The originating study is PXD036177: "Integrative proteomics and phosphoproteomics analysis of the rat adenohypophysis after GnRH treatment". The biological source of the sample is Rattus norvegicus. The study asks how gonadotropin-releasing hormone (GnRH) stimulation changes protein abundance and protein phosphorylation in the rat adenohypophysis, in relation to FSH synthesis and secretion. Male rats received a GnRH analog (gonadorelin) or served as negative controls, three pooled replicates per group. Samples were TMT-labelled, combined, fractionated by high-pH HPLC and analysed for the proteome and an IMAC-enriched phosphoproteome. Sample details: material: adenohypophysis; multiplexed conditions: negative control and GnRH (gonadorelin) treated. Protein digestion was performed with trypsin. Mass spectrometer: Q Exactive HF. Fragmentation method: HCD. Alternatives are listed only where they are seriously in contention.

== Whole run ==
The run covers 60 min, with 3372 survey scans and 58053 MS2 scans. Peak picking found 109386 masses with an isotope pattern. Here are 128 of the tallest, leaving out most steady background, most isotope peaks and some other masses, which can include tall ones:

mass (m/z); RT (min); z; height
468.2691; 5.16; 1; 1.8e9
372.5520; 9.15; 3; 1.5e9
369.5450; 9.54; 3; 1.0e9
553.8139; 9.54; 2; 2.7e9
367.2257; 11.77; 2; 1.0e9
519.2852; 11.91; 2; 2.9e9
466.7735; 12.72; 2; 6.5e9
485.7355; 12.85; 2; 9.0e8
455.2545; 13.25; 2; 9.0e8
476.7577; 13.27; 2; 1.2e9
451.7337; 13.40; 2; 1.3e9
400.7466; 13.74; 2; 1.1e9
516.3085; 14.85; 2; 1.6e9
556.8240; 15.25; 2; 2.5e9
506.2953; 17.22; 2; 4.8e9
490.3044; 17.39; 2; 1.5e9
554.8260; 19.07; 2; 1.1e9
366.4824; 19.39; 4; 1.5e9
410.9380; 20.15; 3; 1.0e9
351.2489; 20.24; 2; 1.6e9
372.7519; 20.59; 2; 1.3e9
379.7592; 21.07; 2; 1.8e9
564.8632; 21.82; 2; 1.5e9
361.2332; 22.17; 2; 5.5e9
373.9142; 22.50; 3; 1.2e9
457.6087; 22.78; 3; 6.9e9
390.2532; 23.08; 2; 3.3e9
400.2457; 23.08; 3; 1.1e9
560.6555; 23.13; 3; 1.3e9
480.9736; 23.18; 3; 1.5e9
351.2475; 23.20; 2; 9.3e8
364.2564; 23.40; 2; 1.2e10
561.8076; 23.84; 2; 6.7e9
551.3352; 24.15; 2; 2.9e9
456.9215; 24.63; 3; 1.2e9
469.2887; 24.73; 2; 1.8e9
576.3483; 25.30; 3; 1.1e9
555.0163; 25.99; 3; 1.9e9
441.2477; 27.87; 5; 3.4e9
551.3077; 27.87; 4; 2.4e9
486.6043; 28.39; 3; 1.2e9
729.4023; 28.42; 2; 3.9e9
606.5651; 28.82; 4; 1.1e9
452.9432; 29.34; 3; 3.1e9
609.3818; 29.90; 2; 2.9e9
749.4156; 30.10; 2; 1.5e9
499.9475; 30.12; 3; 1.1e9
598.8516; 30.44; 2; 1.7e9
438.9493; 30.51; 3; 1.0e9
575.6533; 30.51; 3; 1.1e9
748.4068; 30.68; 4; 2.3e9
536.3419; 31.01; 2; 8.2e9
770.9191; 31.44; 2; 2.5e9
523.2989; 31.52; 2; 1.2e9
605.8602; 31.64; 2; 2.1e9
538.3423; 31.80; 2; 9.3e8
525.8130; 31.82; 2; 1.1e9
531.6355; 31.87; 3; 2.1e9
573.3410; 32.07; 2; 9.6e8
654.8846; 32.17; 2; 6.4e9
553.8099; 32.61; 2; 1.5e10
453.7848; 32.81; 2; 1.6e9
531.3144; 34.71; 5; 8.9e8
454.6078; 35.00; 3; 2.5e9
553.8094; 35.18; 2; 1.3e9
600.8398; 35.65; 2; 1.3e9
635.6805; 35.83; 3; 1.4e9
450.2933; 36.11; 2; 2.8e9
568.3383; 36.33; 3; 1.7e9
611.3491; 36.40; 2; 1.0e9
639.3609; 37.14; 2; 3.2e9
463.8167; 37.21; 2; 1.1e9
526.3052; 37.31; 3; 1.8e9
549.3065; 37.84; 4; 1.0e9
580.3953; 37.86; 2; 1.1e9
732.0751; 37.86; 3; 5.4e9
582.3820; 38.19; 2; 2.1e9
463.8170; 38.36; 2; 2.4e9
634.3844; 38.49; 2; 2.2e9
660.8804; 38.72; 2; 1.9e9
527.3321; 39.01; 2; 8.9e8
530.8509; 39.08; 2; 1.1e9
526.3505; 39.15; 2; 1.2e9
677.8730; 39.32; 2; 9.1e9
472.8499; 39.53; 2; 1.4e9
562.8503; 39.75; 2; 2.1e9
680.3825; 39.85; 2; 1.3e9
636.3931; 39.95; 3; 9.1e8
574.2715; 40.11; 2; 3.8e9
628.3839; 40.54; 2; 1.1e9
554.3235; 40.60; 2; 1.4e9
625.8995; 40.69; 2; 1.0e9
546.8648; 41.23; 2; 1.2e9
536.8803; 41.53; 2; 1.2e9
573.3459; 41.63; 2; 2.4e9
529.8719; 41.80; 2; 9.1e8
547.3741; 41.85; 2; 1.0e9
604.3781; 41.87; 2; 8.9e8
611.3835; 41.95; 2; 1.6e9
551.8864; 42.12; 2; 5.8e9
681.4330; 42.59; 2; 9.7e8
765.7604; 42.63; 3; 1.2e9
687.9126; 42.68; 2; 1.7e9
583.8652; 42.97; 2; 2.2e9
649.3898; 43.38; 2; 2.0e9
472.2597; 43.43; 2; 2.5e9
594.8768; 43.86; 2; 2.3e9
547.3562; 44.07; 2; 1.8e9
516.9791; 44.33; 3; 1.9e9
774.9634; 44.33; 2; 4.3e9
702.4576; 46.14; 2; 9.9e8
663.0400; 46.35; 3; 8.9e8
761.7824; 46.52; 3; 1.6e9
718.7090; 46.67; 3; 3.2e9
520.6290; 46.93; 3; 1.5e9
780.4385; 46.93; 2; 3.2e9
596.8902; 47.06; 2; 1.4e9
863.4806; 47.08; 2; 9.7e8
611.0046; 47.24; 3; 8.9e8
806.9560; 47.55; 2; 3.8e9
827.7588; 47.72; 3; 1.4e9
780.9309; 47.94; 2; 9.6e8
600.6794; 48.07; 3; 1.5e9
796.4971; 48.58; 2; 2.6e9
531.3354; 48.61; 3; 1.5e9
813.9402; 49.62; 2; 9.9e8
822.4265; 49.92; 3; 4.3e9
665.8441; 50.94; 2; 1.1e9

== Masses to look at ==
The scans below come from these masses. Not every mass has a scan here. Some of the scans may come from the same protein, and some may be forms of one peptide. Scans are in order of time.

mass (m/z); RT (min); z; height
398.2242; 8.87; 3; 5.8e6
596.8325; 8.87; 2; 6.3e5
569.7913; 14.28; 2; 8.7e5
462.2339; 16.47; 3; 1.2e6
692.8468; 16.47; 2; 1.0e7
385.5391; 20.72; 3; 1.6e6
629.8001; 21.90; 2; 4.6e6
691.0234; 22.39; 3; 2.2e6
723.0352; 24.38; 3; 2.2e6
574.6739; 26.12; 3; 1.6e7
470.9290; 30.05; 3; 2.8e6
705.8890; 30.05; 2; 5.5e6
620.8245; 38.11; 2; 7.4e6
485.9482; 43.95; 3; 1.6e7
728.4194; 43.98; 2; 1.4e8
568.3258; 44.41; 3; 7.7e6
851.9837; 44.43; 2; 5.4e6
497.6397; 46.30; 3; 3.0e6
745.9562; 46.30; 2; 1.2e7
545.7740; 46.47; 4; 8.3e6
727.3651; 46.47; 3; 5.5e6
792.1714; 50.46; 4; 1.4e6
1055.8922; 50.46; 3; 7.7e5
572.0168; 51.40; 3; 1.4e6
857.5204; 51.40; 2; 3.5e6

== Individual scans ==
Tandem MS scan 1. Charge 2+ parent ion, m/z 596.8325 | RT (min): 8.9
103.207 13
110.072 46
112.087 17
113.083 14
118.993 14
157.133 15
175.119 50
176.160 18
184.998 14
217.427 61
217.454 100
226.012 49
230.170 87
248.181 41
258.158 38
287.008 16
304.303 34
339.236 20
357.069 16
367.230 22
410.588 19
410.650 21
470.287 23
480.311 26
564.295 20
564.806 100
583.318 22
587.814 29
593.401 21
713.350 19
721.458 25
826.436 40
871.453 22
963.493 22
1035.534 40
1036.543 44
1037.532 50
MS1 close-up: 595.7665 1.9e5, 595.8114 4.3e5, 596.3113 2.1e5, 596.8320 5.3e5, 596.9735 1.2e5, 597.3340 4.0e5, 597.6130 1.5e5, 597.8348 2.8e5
Call: [+229.1629]-HLLQHC[+57.0215]R - high
Source protein: Protein phosphatase 6, regulatory subunit 1 (Ppp6r1, A0ABK0LTU6)
Matched peaks: 230.170: cleaved tag | 175.119: y(1) | 110.072: H immonium | 826.436: y(6) | 480.311: b(2) | 721.458: b(4) | 367.230: b(1) | 593.401: b(3) | 339.236: a(1) | 713.350: y(5) | 112.087: R-NH3 immonium

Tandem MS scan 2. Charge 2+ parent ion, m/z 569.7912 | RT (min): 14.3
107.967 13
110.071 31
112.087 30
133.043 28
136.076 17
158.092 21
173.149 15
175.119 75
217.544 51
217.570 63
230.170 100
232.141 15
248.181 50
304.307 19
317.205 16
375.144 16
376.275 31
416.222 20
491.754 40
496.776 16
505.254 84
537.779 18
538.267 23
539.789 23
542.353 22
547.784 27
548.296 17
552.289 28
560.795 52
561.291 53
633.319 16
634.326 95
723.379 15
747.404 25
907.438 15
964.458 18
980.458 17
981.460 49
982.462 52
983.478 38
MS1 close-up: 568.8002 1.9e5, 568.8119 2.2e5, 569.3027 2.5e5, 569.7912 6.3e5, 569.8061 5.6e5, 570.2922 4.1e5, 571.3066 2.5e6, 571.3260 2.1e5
Call: [+229.1629]-STTDLC[+57.0215]GR - high
Source protein: Mitochondrial tRNA methylthiotransferase CDK5RAP1 (Cdk5rap1, Q9JLH6)
Matched peaks: 230.170: cleaved tag | 634.326: b(4) | 505.254: y(4) | 175.119: y(1) | 561.291: precursor-H2O++ iso1 | 560.795: precursor-H2O++ | 112.087: R-NH3 immonium | 133.043: C(cam) immonium | 747.404: b(5) | 158.092: y(1)-NH3 | 964.458: b(7) | 375.144: y(3)-NH3 | 317.205: b(1) | 232.141: y(2) | 907.438: b(6)

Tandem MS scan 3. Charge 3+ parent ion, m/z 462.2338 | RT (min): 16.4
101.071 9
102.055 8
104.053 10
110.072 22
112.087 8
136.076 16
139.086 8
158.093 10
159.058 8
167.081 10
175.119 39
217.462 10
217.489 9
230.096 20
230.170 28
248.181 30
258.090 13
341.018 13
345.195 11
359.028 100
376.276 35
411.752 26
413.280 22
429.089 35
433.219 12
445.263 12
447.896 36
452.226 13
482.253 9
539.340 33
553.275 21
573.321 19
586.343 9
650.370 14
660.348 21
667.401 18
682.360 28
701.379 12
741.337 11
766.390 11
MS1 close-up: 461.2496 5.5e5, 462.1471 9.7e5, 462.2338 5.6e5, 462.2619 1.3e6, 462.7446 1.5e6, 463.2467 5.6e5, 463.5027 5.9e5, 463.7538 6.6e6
Call: [+229.1629]-GASQAGMTGYGR - high
Source protein: Transgelin (Tagln, P31232)
Matched peaks: 175.119: y(1) | 230.170: cleaved tag | 553.275: y(5) | 573.321: b(4) | 136.076: Y immonium | 452.226: y(4) | 701.379: b(6) | 445.263: b(3) | 741.337: y(7) | 104.053: M immonium | 158.093: y(1)-NH3 | 101.071: Q immonium | 112.087: R-NH3 immonium

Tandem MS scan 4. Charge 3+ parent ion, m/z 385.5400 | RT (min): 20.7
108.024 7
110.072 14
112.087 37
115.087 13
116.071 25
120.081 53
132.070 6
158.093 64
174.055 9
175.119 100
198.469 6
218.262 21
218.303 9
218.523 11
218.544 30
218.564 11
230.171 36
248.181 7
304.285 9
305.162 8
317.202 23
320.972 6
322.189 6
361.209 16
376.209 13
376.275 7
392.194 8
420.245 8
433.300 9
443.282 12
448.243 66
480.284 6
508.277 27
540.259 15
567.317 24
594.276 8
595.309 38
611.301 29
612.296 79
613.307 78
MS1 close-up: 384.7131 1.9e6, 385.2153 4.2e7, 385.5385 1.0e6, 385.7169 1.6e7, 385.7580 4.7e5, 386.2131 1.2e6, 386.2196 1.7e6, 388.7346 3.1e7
Call: unidentified

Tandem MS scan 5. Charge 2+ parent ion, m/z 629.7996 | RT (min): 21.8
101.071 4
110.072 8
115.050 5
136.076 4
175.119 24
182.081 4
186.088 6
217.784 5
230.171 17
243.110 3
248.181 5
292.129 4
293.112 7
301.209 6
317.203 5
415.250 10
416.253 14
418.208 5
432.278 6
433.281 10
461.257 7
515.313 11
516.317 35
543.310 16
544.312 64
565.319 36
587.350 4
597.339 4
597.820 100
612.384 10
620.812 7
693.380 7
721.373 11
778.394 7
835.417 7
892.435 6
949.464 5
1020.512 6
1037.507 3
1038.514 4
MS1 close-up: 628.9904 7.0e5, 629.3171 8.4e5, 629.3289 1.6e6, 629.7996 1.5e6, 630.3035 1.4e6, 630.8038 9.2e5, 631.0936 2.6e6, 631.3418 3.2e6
Call: [+229.1629]-SSGPYGGGGQY - fairly high
Source protein: Heterogeneous nuclear ribonucleoprotein A1 (Hnrnpa1, P04256)
Matched peaks: 230.171: cleaved tag | 721.373: b(5) | 293.112: y(2)-NH3 | 693.380: a(5) | 778.394: b(6) | 461.257: b(3) | 835.417: b(7) | 892.435: b(8) | 317.203: b(1) | 949.464: b(9) | 292.129: y(2)-H2O | 136.076: Y immonium | 101.071: Q immonium | 182.081: y(1)

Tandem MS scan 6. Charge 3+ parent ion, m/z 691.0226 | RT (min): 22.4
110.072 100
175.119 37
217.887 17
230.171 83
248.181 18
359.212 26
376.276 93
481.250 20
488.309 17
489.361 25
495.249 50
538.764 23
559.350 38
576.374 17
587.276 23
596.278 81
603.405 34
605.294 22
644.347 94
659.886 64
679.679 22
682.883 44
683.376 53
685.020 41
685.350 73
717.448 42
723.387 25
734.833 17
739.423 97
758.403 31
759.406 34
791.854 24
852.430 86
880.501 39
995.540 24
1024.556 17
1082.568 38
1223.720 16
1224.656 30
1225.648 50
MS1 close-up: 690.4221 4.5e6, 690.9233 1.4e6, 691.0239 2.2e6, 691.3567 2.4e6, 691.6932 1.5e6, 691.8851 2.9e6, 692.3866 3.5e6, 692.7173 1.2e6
Call: [+229.1629]-YTTQEHSDYNNIK[+229.1629] - high
Source protein: Spermatogenesis associated 13 (Spata13, A0A8I6ACW7)
Matched peaks: 110.072: H immonium | 376.276: y(1) | 852.430: b(5) | 230.171: cleaved tag | 596.278: b(8)++ | 685.350: precursor-NH3+++ | 495.249: b(6)++ | 717.448: y(4) | 685.020: precursor-H2O+++ | 1082.568: y(7) | 603.405: y(3) | 723.387: b(4) | 489.361: y(2) | 995.540: y(6) | 791.854: b(11)++ | 538.764: b(7)++ | 587.276: b(8)-H2O++ | 734.833: b(10)++

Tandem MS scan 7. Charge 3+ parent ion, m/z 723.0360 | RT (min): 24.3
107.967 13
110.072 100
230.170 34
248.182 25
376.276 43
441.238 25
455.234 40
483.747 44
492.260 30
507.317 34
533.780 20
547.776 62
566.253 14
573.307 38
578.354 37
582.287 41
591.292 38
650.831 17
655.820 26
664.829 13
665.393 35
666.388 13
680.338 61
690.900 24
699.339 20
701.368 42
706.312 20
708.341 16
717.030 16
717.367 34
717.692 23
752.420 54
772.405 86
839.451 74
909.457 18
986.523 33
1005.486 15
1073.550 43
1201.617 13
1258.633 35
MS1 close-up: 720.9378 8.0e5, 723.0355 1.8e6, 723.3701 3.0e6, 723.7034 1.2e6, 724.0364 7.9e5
Call: [+229.1629]-EVDQAHGQSFSSSAMK[+229.1629] - high
Source protein: Transmembrane protein 201 (Tmem201, D3ZBW3)
Matched peaks: 110.072: H immonium | 772.405: b(5) | 839.451: y(6) | 547.776: b(8)++ | 752.420: y(5) | 483.747: b(7)++ | 376.276: y(1) | 1073.550: y(8) | 701.368: b(4) | 582.287: b(9)-H2O++ | 455.234: b(6)++ | 573.307: b(3) | 591.292: b(9)++ | 578.354: y(3) | 665.393: y(4) | 1258.633: y(10) | 507.317: y(2) | 717.367: precursor-H2O+++ iso1 | 230.170: cleaved tag | 986.523: y(7) | 655.820: b(10)-H2O++ | 699.339: b(11)-H2O++ | 909.457: b(6) | 708.341: b(11)++ | 717.030: precursor-H2O+++ | 1201.617: y(9) | 664.829: b(10)++

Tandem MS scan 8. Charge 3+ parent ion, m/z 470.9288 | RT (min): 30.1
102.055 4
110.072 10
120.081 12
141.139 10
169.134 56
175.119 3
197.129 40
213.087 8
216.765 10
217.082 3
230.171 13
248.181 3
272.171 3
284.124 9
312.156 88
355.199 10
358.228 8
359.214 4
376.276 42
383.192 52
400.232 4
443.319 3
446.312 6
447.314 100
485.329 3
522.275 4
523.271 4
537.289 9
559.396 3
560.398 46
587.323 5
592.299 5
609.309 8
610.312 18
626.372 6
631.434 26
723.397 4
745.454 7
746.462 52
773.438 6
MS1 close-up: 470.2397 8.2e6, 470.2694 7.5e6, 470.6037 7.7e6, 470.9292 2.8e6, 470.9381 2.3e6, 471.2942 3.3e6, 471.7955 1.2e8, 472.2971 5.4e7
Call: [+229.1629]-EVEM[+15.9949]GPFK[+229.1629] - fairly high
Source protein: Cullin-associated NEDD8-dissociated protein 1 (Cand1, P97536) (or a close relative)
Matched peaks: 376.276: y(1) | 230.171: cleaved tag | 120.081: F immonium | 587.323: b(3) | 102.055: E immonium | 359.214: b(1)

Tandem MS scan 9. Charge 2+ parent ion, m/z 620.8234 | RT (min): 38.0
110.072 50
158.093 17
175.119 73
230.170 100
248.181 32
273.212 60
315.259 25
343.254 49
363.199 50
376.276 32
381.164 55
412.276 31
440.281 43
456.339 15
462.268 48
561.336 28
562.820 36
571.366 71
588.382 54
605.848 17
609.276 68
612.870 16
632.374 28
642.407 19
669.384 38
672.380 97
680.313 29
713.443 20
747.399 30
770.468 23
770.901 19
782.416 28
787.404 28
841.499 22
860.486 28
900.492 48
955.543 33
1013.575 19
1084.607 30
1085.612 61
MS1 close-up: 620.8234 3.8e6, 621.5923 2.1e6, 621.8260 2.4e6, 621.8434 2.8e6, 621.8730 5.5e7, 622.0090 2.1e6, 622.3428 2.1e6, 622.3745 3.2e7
Call: [+229.1629]-C[+47.9847]LDAVVSTR - fairly high
Source protein: Cullin-associated NEDD8-dissociated protein 1 (Cand1, P97536)
Matched peaks: 230.170: cleaved tag | 175.119: y(1) | 609.276: b(3) | 381.164: b(1) | 363.199: y(3) | 462.268: y(4) | 747.399: y(7) | 680.313: b(4) | 860.486: y(8) | 561.336: y(5) | 632.374: y(6) | 158.093: y(1)-NH3

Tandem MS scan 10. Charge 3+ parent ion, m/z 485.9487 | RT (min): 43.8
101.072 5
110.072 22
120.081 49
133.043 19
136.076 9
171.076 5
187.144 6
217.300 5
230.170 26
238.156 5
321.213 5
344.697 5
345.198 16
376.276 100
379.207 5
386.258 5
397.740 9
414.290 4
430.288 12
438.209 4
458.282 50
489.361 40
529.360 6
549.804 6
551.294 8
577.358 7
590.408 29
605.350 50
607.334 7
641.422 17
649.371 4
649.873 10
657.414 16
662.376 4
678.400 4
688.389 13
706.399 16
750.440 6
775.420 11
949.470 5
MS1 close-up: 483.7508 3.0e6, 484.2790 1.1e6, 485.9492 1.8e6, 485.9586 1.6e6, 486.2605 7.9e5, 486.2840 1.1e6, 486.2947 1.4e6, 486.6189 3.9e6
Call: [+229.1629]-DLFTC[+57.0215]TIK[+229.1629] - high
Source protein: Cullin-associated NEDD8-dissociated protein 1 (Cand1, P97536)
Matched peaks: 376.276: y(1) | 458.282: b(2) | 605.350: b(3) | 120.081: F immonium | 489.361: y(2) | 590.408: y(3) | 230.170: cleaved tag | 133.043: C(cam) immonium | 345.198: b(1) | 706.399: b(4) | 688.389: b(4)-H2O | 430.288: a(2) | 577.358: a(3) | 750.440: y(4) | 949.470: b(6)-H2O | 678.400: a(4)

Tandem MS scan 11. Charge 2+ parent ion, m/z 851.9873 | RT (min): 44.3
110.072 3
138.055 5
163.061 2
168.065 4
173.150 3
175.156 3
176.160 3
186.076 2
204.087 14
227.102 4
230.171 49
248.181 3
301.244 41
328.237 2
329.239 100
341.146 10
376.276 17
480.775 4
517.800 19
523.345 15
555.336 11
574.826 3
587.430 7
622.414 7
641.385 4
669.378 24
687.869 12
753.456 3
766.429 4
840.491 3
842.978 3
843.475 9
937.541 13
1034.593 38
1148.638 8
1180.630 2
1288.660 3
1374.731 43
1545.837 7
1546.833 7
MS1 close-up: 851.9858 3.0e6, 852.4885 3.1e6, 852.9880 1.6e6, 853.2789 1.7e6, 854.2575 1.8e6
Call: [+229.1629]-VPENPPSMVFK[+229.1629] - high
Source protein: Transgelin (Tagln, P31232)
Matched peaks: 329.239: b(1) | 230.171: cleaved tag | 1374.731: y(10) | 301.244: a(1) | 1034.593: y(7) | 669.378: b(4) | 517.800: y(7)++ | 376.276: y(1) | 523.345: y(2) | 937.541: y(6) | 687.869: y(10)++ | 555.336: b(3) | 341.146: int. PEN | 843.475: precursor-NH3++ | 1148.638: y(8) | 622.414: y(3) | 641.385: a(4) | 766.429: b(5) | 227.102: int. PE | 842.978: precursor-H2O++ | 840.491: y(5) | 574.826: y(8)++ | 753.456: y(4) | 1180.630: b(9)

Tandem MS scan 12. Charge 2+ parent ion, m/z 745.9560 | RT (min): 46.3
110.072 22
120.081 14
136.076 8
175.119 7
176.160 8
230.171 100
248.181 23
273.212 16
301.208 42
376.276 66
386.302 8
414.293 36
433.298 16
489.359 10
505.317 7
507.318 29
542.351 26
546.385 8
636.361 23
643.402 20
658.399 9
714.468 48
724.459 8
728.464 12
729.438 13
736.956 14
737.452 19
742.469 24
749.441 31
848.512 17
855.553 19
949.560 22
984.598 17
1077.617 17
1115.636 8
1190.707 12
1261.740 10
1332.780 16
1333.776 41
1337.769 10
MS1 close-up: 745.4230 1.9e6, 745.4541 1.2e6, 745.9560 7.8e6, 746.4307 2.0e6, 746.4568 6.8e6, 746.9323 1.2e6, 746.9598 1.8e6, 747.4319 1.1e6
Call: [+229.1629]-ALQTVIEMK[+229.1629] - high
Source protein: ELKS/Rab6-interacting/CAST family member 1 (Erc1, Q811U3) (or a close relative)
Matched peaks: 230.171: cleaved tag | 376.276: y(1) | 714.468: a(5) | 301.208: b(1) | 414.293: b(2) | 749.441: y(4) | 507.318: y(2) | 542.351: b(3) | 742.469: b(5) | 636.361: y(3) | 949.560: y(6) | 643.402: b(4) | 855.553: b(6) | 737.452: precursor-H2O++ iso1 | 1077.617: y(7) | 984.598: b(7) | 848.512: y(5) | 273.212: a(1) | 736.956: precursor-H2O++ | 1190.707: y(8) | 1115.636: b(8) | 724.459: b(5)-H2O | 386.302: a(2)

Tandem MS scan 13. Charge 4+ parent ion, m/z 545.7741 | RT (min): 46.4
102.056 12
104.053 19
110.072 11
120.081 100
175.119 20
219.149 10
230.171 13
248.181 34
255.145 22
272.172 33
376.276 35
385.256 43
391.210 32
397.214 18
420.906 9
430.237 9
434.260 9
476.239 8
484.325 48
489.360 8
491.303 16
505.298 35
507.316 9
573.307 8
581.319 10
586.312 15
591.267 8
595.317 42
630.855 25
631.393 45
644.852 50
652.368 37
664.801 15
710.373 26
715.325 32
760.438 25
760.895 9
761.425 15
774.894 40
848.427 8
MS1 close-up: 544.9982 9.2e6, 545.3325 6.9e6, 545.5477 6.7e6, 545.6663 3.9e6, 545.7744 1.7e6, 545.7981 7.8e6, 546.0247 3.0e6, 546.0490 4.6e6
Call: [+229.1629]-GFAFVTFDDHDSVDK[+229.1629], carrying a sodium ion in place of a proton (+21.982 Da) at an undetermined site - fairly high
Source protein: Heterogeneous nuclear ribonucleoprotein A1 (Hnrnpa1, P04256)
Matched peaks: 120.081: F immonium | 652.368: b(4) | 376.276: y(1) | 505.298: b(3) | 715.325: y(10)++ | 491.303: y(2) | 664.801: y(9)++ | 230.171: cleaved tag | 110.072: H immonium | 434.260: b(2) | 591.267: y(8)++

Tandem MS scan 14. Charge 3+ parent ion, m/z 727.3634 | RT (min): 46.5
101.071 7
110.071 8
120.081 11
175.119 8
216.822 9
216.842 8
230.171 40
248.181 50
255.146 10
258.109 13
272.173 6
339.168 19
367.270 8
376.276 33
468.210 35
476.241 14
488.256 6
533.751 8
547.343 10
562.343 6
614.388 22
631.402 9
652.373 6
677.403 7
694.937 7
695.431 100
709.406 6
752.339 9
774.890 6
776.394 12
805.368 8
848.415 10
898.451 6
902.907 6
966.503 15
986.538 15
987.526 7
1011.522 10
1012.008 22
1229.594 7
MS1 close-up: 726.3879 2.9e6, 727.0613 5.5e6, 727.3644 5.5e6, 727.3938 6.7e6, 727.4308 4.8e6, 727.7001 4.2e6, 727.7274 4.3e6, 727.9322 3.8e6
Call: none found

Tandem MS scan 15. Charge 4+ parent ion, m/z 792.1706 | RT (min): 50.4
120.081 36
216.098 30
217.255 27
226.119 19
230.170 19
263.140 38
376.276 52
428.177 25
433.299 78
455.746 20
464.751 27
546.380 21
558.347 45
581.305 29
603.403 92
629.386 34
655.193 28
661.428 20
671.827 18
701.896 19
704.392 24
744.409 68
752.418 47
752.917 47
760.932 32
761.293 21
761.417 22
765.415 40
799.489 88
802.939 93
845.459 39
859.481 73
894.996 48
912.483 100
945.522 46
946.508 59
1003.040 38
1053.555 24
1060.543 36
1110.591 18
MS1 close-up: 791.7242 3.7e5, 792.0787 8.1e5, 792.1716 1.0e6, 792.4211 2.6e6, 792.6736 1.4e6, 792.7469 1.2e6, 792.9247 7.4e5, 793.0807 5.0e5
Call: [+229.1629]-SLQADTTNTDTALTTLEEALADK[+229.1629]ER - high
Source protein: ELKS/Rab6-interacting/CAST family member 1 (Erc1, Q811U3)
Matched peaks: 802.939: y(12)++ | 859.481: y(13)++ | 744.409: b(5) | 946.508: b(7) | 894.996: y(14)++ | 752.917: y(11)++ iso1 | 752.418: y(11)++ | 945.522: y(15)++ | 558.347: b(3) | 845.459: b(6) | 1003.040: y(16)++ | 1060.543: b(8) | 629.386: b(4) | 216.098: int. TN | 1053.555: y(17)++ | 661.428: y(3) | 701.896: y(10)++ | 230.170: cleaved tag | 1110.591: y(18)++

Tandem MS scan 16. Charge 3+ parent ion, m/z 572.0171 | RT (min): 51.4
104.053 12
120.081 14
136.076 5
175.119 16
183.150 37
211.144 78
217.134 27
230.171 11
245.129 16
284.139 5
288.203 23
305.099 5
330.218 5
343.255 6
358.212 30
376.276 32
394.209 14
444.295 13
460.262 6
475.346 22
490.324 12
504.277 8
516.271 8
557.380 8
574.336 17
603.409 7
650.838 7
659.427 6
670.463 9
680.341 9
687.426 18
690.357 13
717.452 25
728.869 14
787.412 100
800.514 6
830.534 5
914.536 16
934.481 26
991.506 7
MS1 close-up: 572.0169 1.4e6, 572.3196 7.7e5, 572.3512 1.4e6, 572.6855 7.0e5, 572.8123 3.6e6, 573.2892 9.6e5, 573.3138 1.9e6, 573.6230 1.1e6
Call: [+229.1629]-ISGSILN[+0.9840]ELIGLVR - fairly high
Source protein: Cullin-associated NEDD8-dissociated protein 1 (Cand1, P97536)
Matched peaks: 687.426: b(5) | 574.336: b(4) | 175.119: y(1) | 914.536: y(8) | 444.295: y(4) | 230.171: cleaved tag | 670.463: y(6) | 557.380: y(5) | 343.255: b(1) | 800.514: b(6) | 659.427: a(5)

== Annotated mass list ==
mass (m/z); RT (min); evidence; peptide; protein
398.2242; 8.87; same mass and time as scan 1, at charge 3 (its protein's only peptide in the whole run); [+229.1629]-HLLQHC[+57.0215]R; Ppp6r1 (rests on one peptide)
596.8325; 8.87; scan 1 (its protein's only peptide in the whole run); [+229.1629]-HLLQHC[+57.0215]R; Ppp6r1 (rests on one peptide)
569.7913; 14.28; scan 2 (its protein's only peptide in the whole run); [+229.1629]-STTDLC[+57.0215]GR; Cdk5rap1 (rests on one peptide)
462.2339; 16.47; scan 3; [+229.1629]-GASQAGMTGYGR; Tagln
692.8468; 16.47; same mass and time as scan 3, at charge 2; [+229.1629]-GASQAGMTGYGR; Tagln
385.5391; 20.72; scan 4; unlabelled; -
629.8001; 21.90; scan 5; [+229.1629]-SSGPYGGGGQY; Hnrnpa1
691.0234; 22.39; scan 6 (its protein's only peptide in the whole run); [+229.1629]-YTTQEHSDYNNIK[+229.1629]; Spata13 (rests on one peptide)
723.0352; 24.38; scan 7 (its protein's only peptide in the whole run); [+229.1629]-EVDQAHGQSFSSSAMK[+229.1629]; Tmem201 (rests on one peptide)
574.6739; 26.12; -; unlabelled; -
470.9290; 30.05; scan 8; [+229.1629]-EVEM[+15.9949]GPFK[+229.1629]; Cand1 (or a close relative)
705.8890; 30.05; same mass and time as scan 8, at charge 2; [+229.1629]-EVEM[+15.9949]GPFK[+229.1629]; Cand1 (or a close relative)
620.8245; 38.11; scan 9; [+229.1629]-C[+47.9847]LDAVVSTR; Cand1
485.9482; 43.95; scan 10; [+229.1629]-DLFTC[+57.0215]TIK[+229.1629]; Cand1
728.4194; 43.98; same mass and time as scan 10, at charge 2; [+229.1629]-DLFTC[+57.0215]TIK[+229.1629]; Cand1
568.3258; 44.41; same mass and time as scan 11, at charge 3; [+229.1629]-VPENPPSMVFK[+229.1629]; Tagln
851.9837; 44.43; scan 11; [+229.1629]-VPENPPSMVFK[+229.1629]; Tagln
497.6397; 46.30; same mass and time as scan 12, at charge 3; [+229.1629]-ALQTVIEMK[+229.1629]; Erc1 (or a close relative)
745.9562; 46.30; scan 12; [+229.1629]-ALQTVIEMK[+229.1629]; Erc1 (or a close relative)
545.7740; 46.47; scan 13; [+229.1629]-GFAFVTFDDHDSVDK[+229.1629], carrying a sodium ion in place of a proton (+21.982 Da) at an undetermined site; Hnrnpa1
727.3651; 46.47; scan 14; unlabelled; -
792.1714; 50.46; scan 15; [+229.1629]-SLQADTTNTDTALTTLEEALADK[+229.1629]ER; Erc1
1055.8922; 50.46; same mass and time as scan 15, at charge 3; [+229.1629]-SLQADTTNTDTALTTLEEALADK[+229.1629]ER; Erc1
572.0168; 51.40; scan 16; [+229.1629]-ISGSILN[+0.9840]ELIGLVR; Cand1
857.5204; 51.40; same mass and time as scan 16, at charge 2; [+229.1629]-ISGSILN[+0.9840]ELIGLVR; Cand1

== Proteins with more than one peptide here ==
- Scans 3 and 11: 2 peptides of Transgelin (Tagln, P31232). These scans cover residues 79-89 and 184-195 of its 201 residues.
- Scans 5 and 13: 2 peptides of Heterogeneous nuclear ribonucleoprotein A1 (Hnrnpa1, P04256). These scans cover residues 147-161 and 285-295 of its 320 residues.
- Scans 8, 9, 10 and 16: 4 peptides of Cullin-associated NEDD8-dissociated protein 1 (Cand1, P97536). These scans cover residues 356-364, 567-574, 730-743 and 1065-1072 of its 1230 residues. 1 of the peptides could also come from a close relative.
- Scans 12 and 15: 2 peptides of ELKS/Rab6-interacting/CAST family member 1 (Erc1, Q811U3). These scans cover residues 379-387 and 575-599 of its 948 residues. 1 of the peptides could also come from a close relative.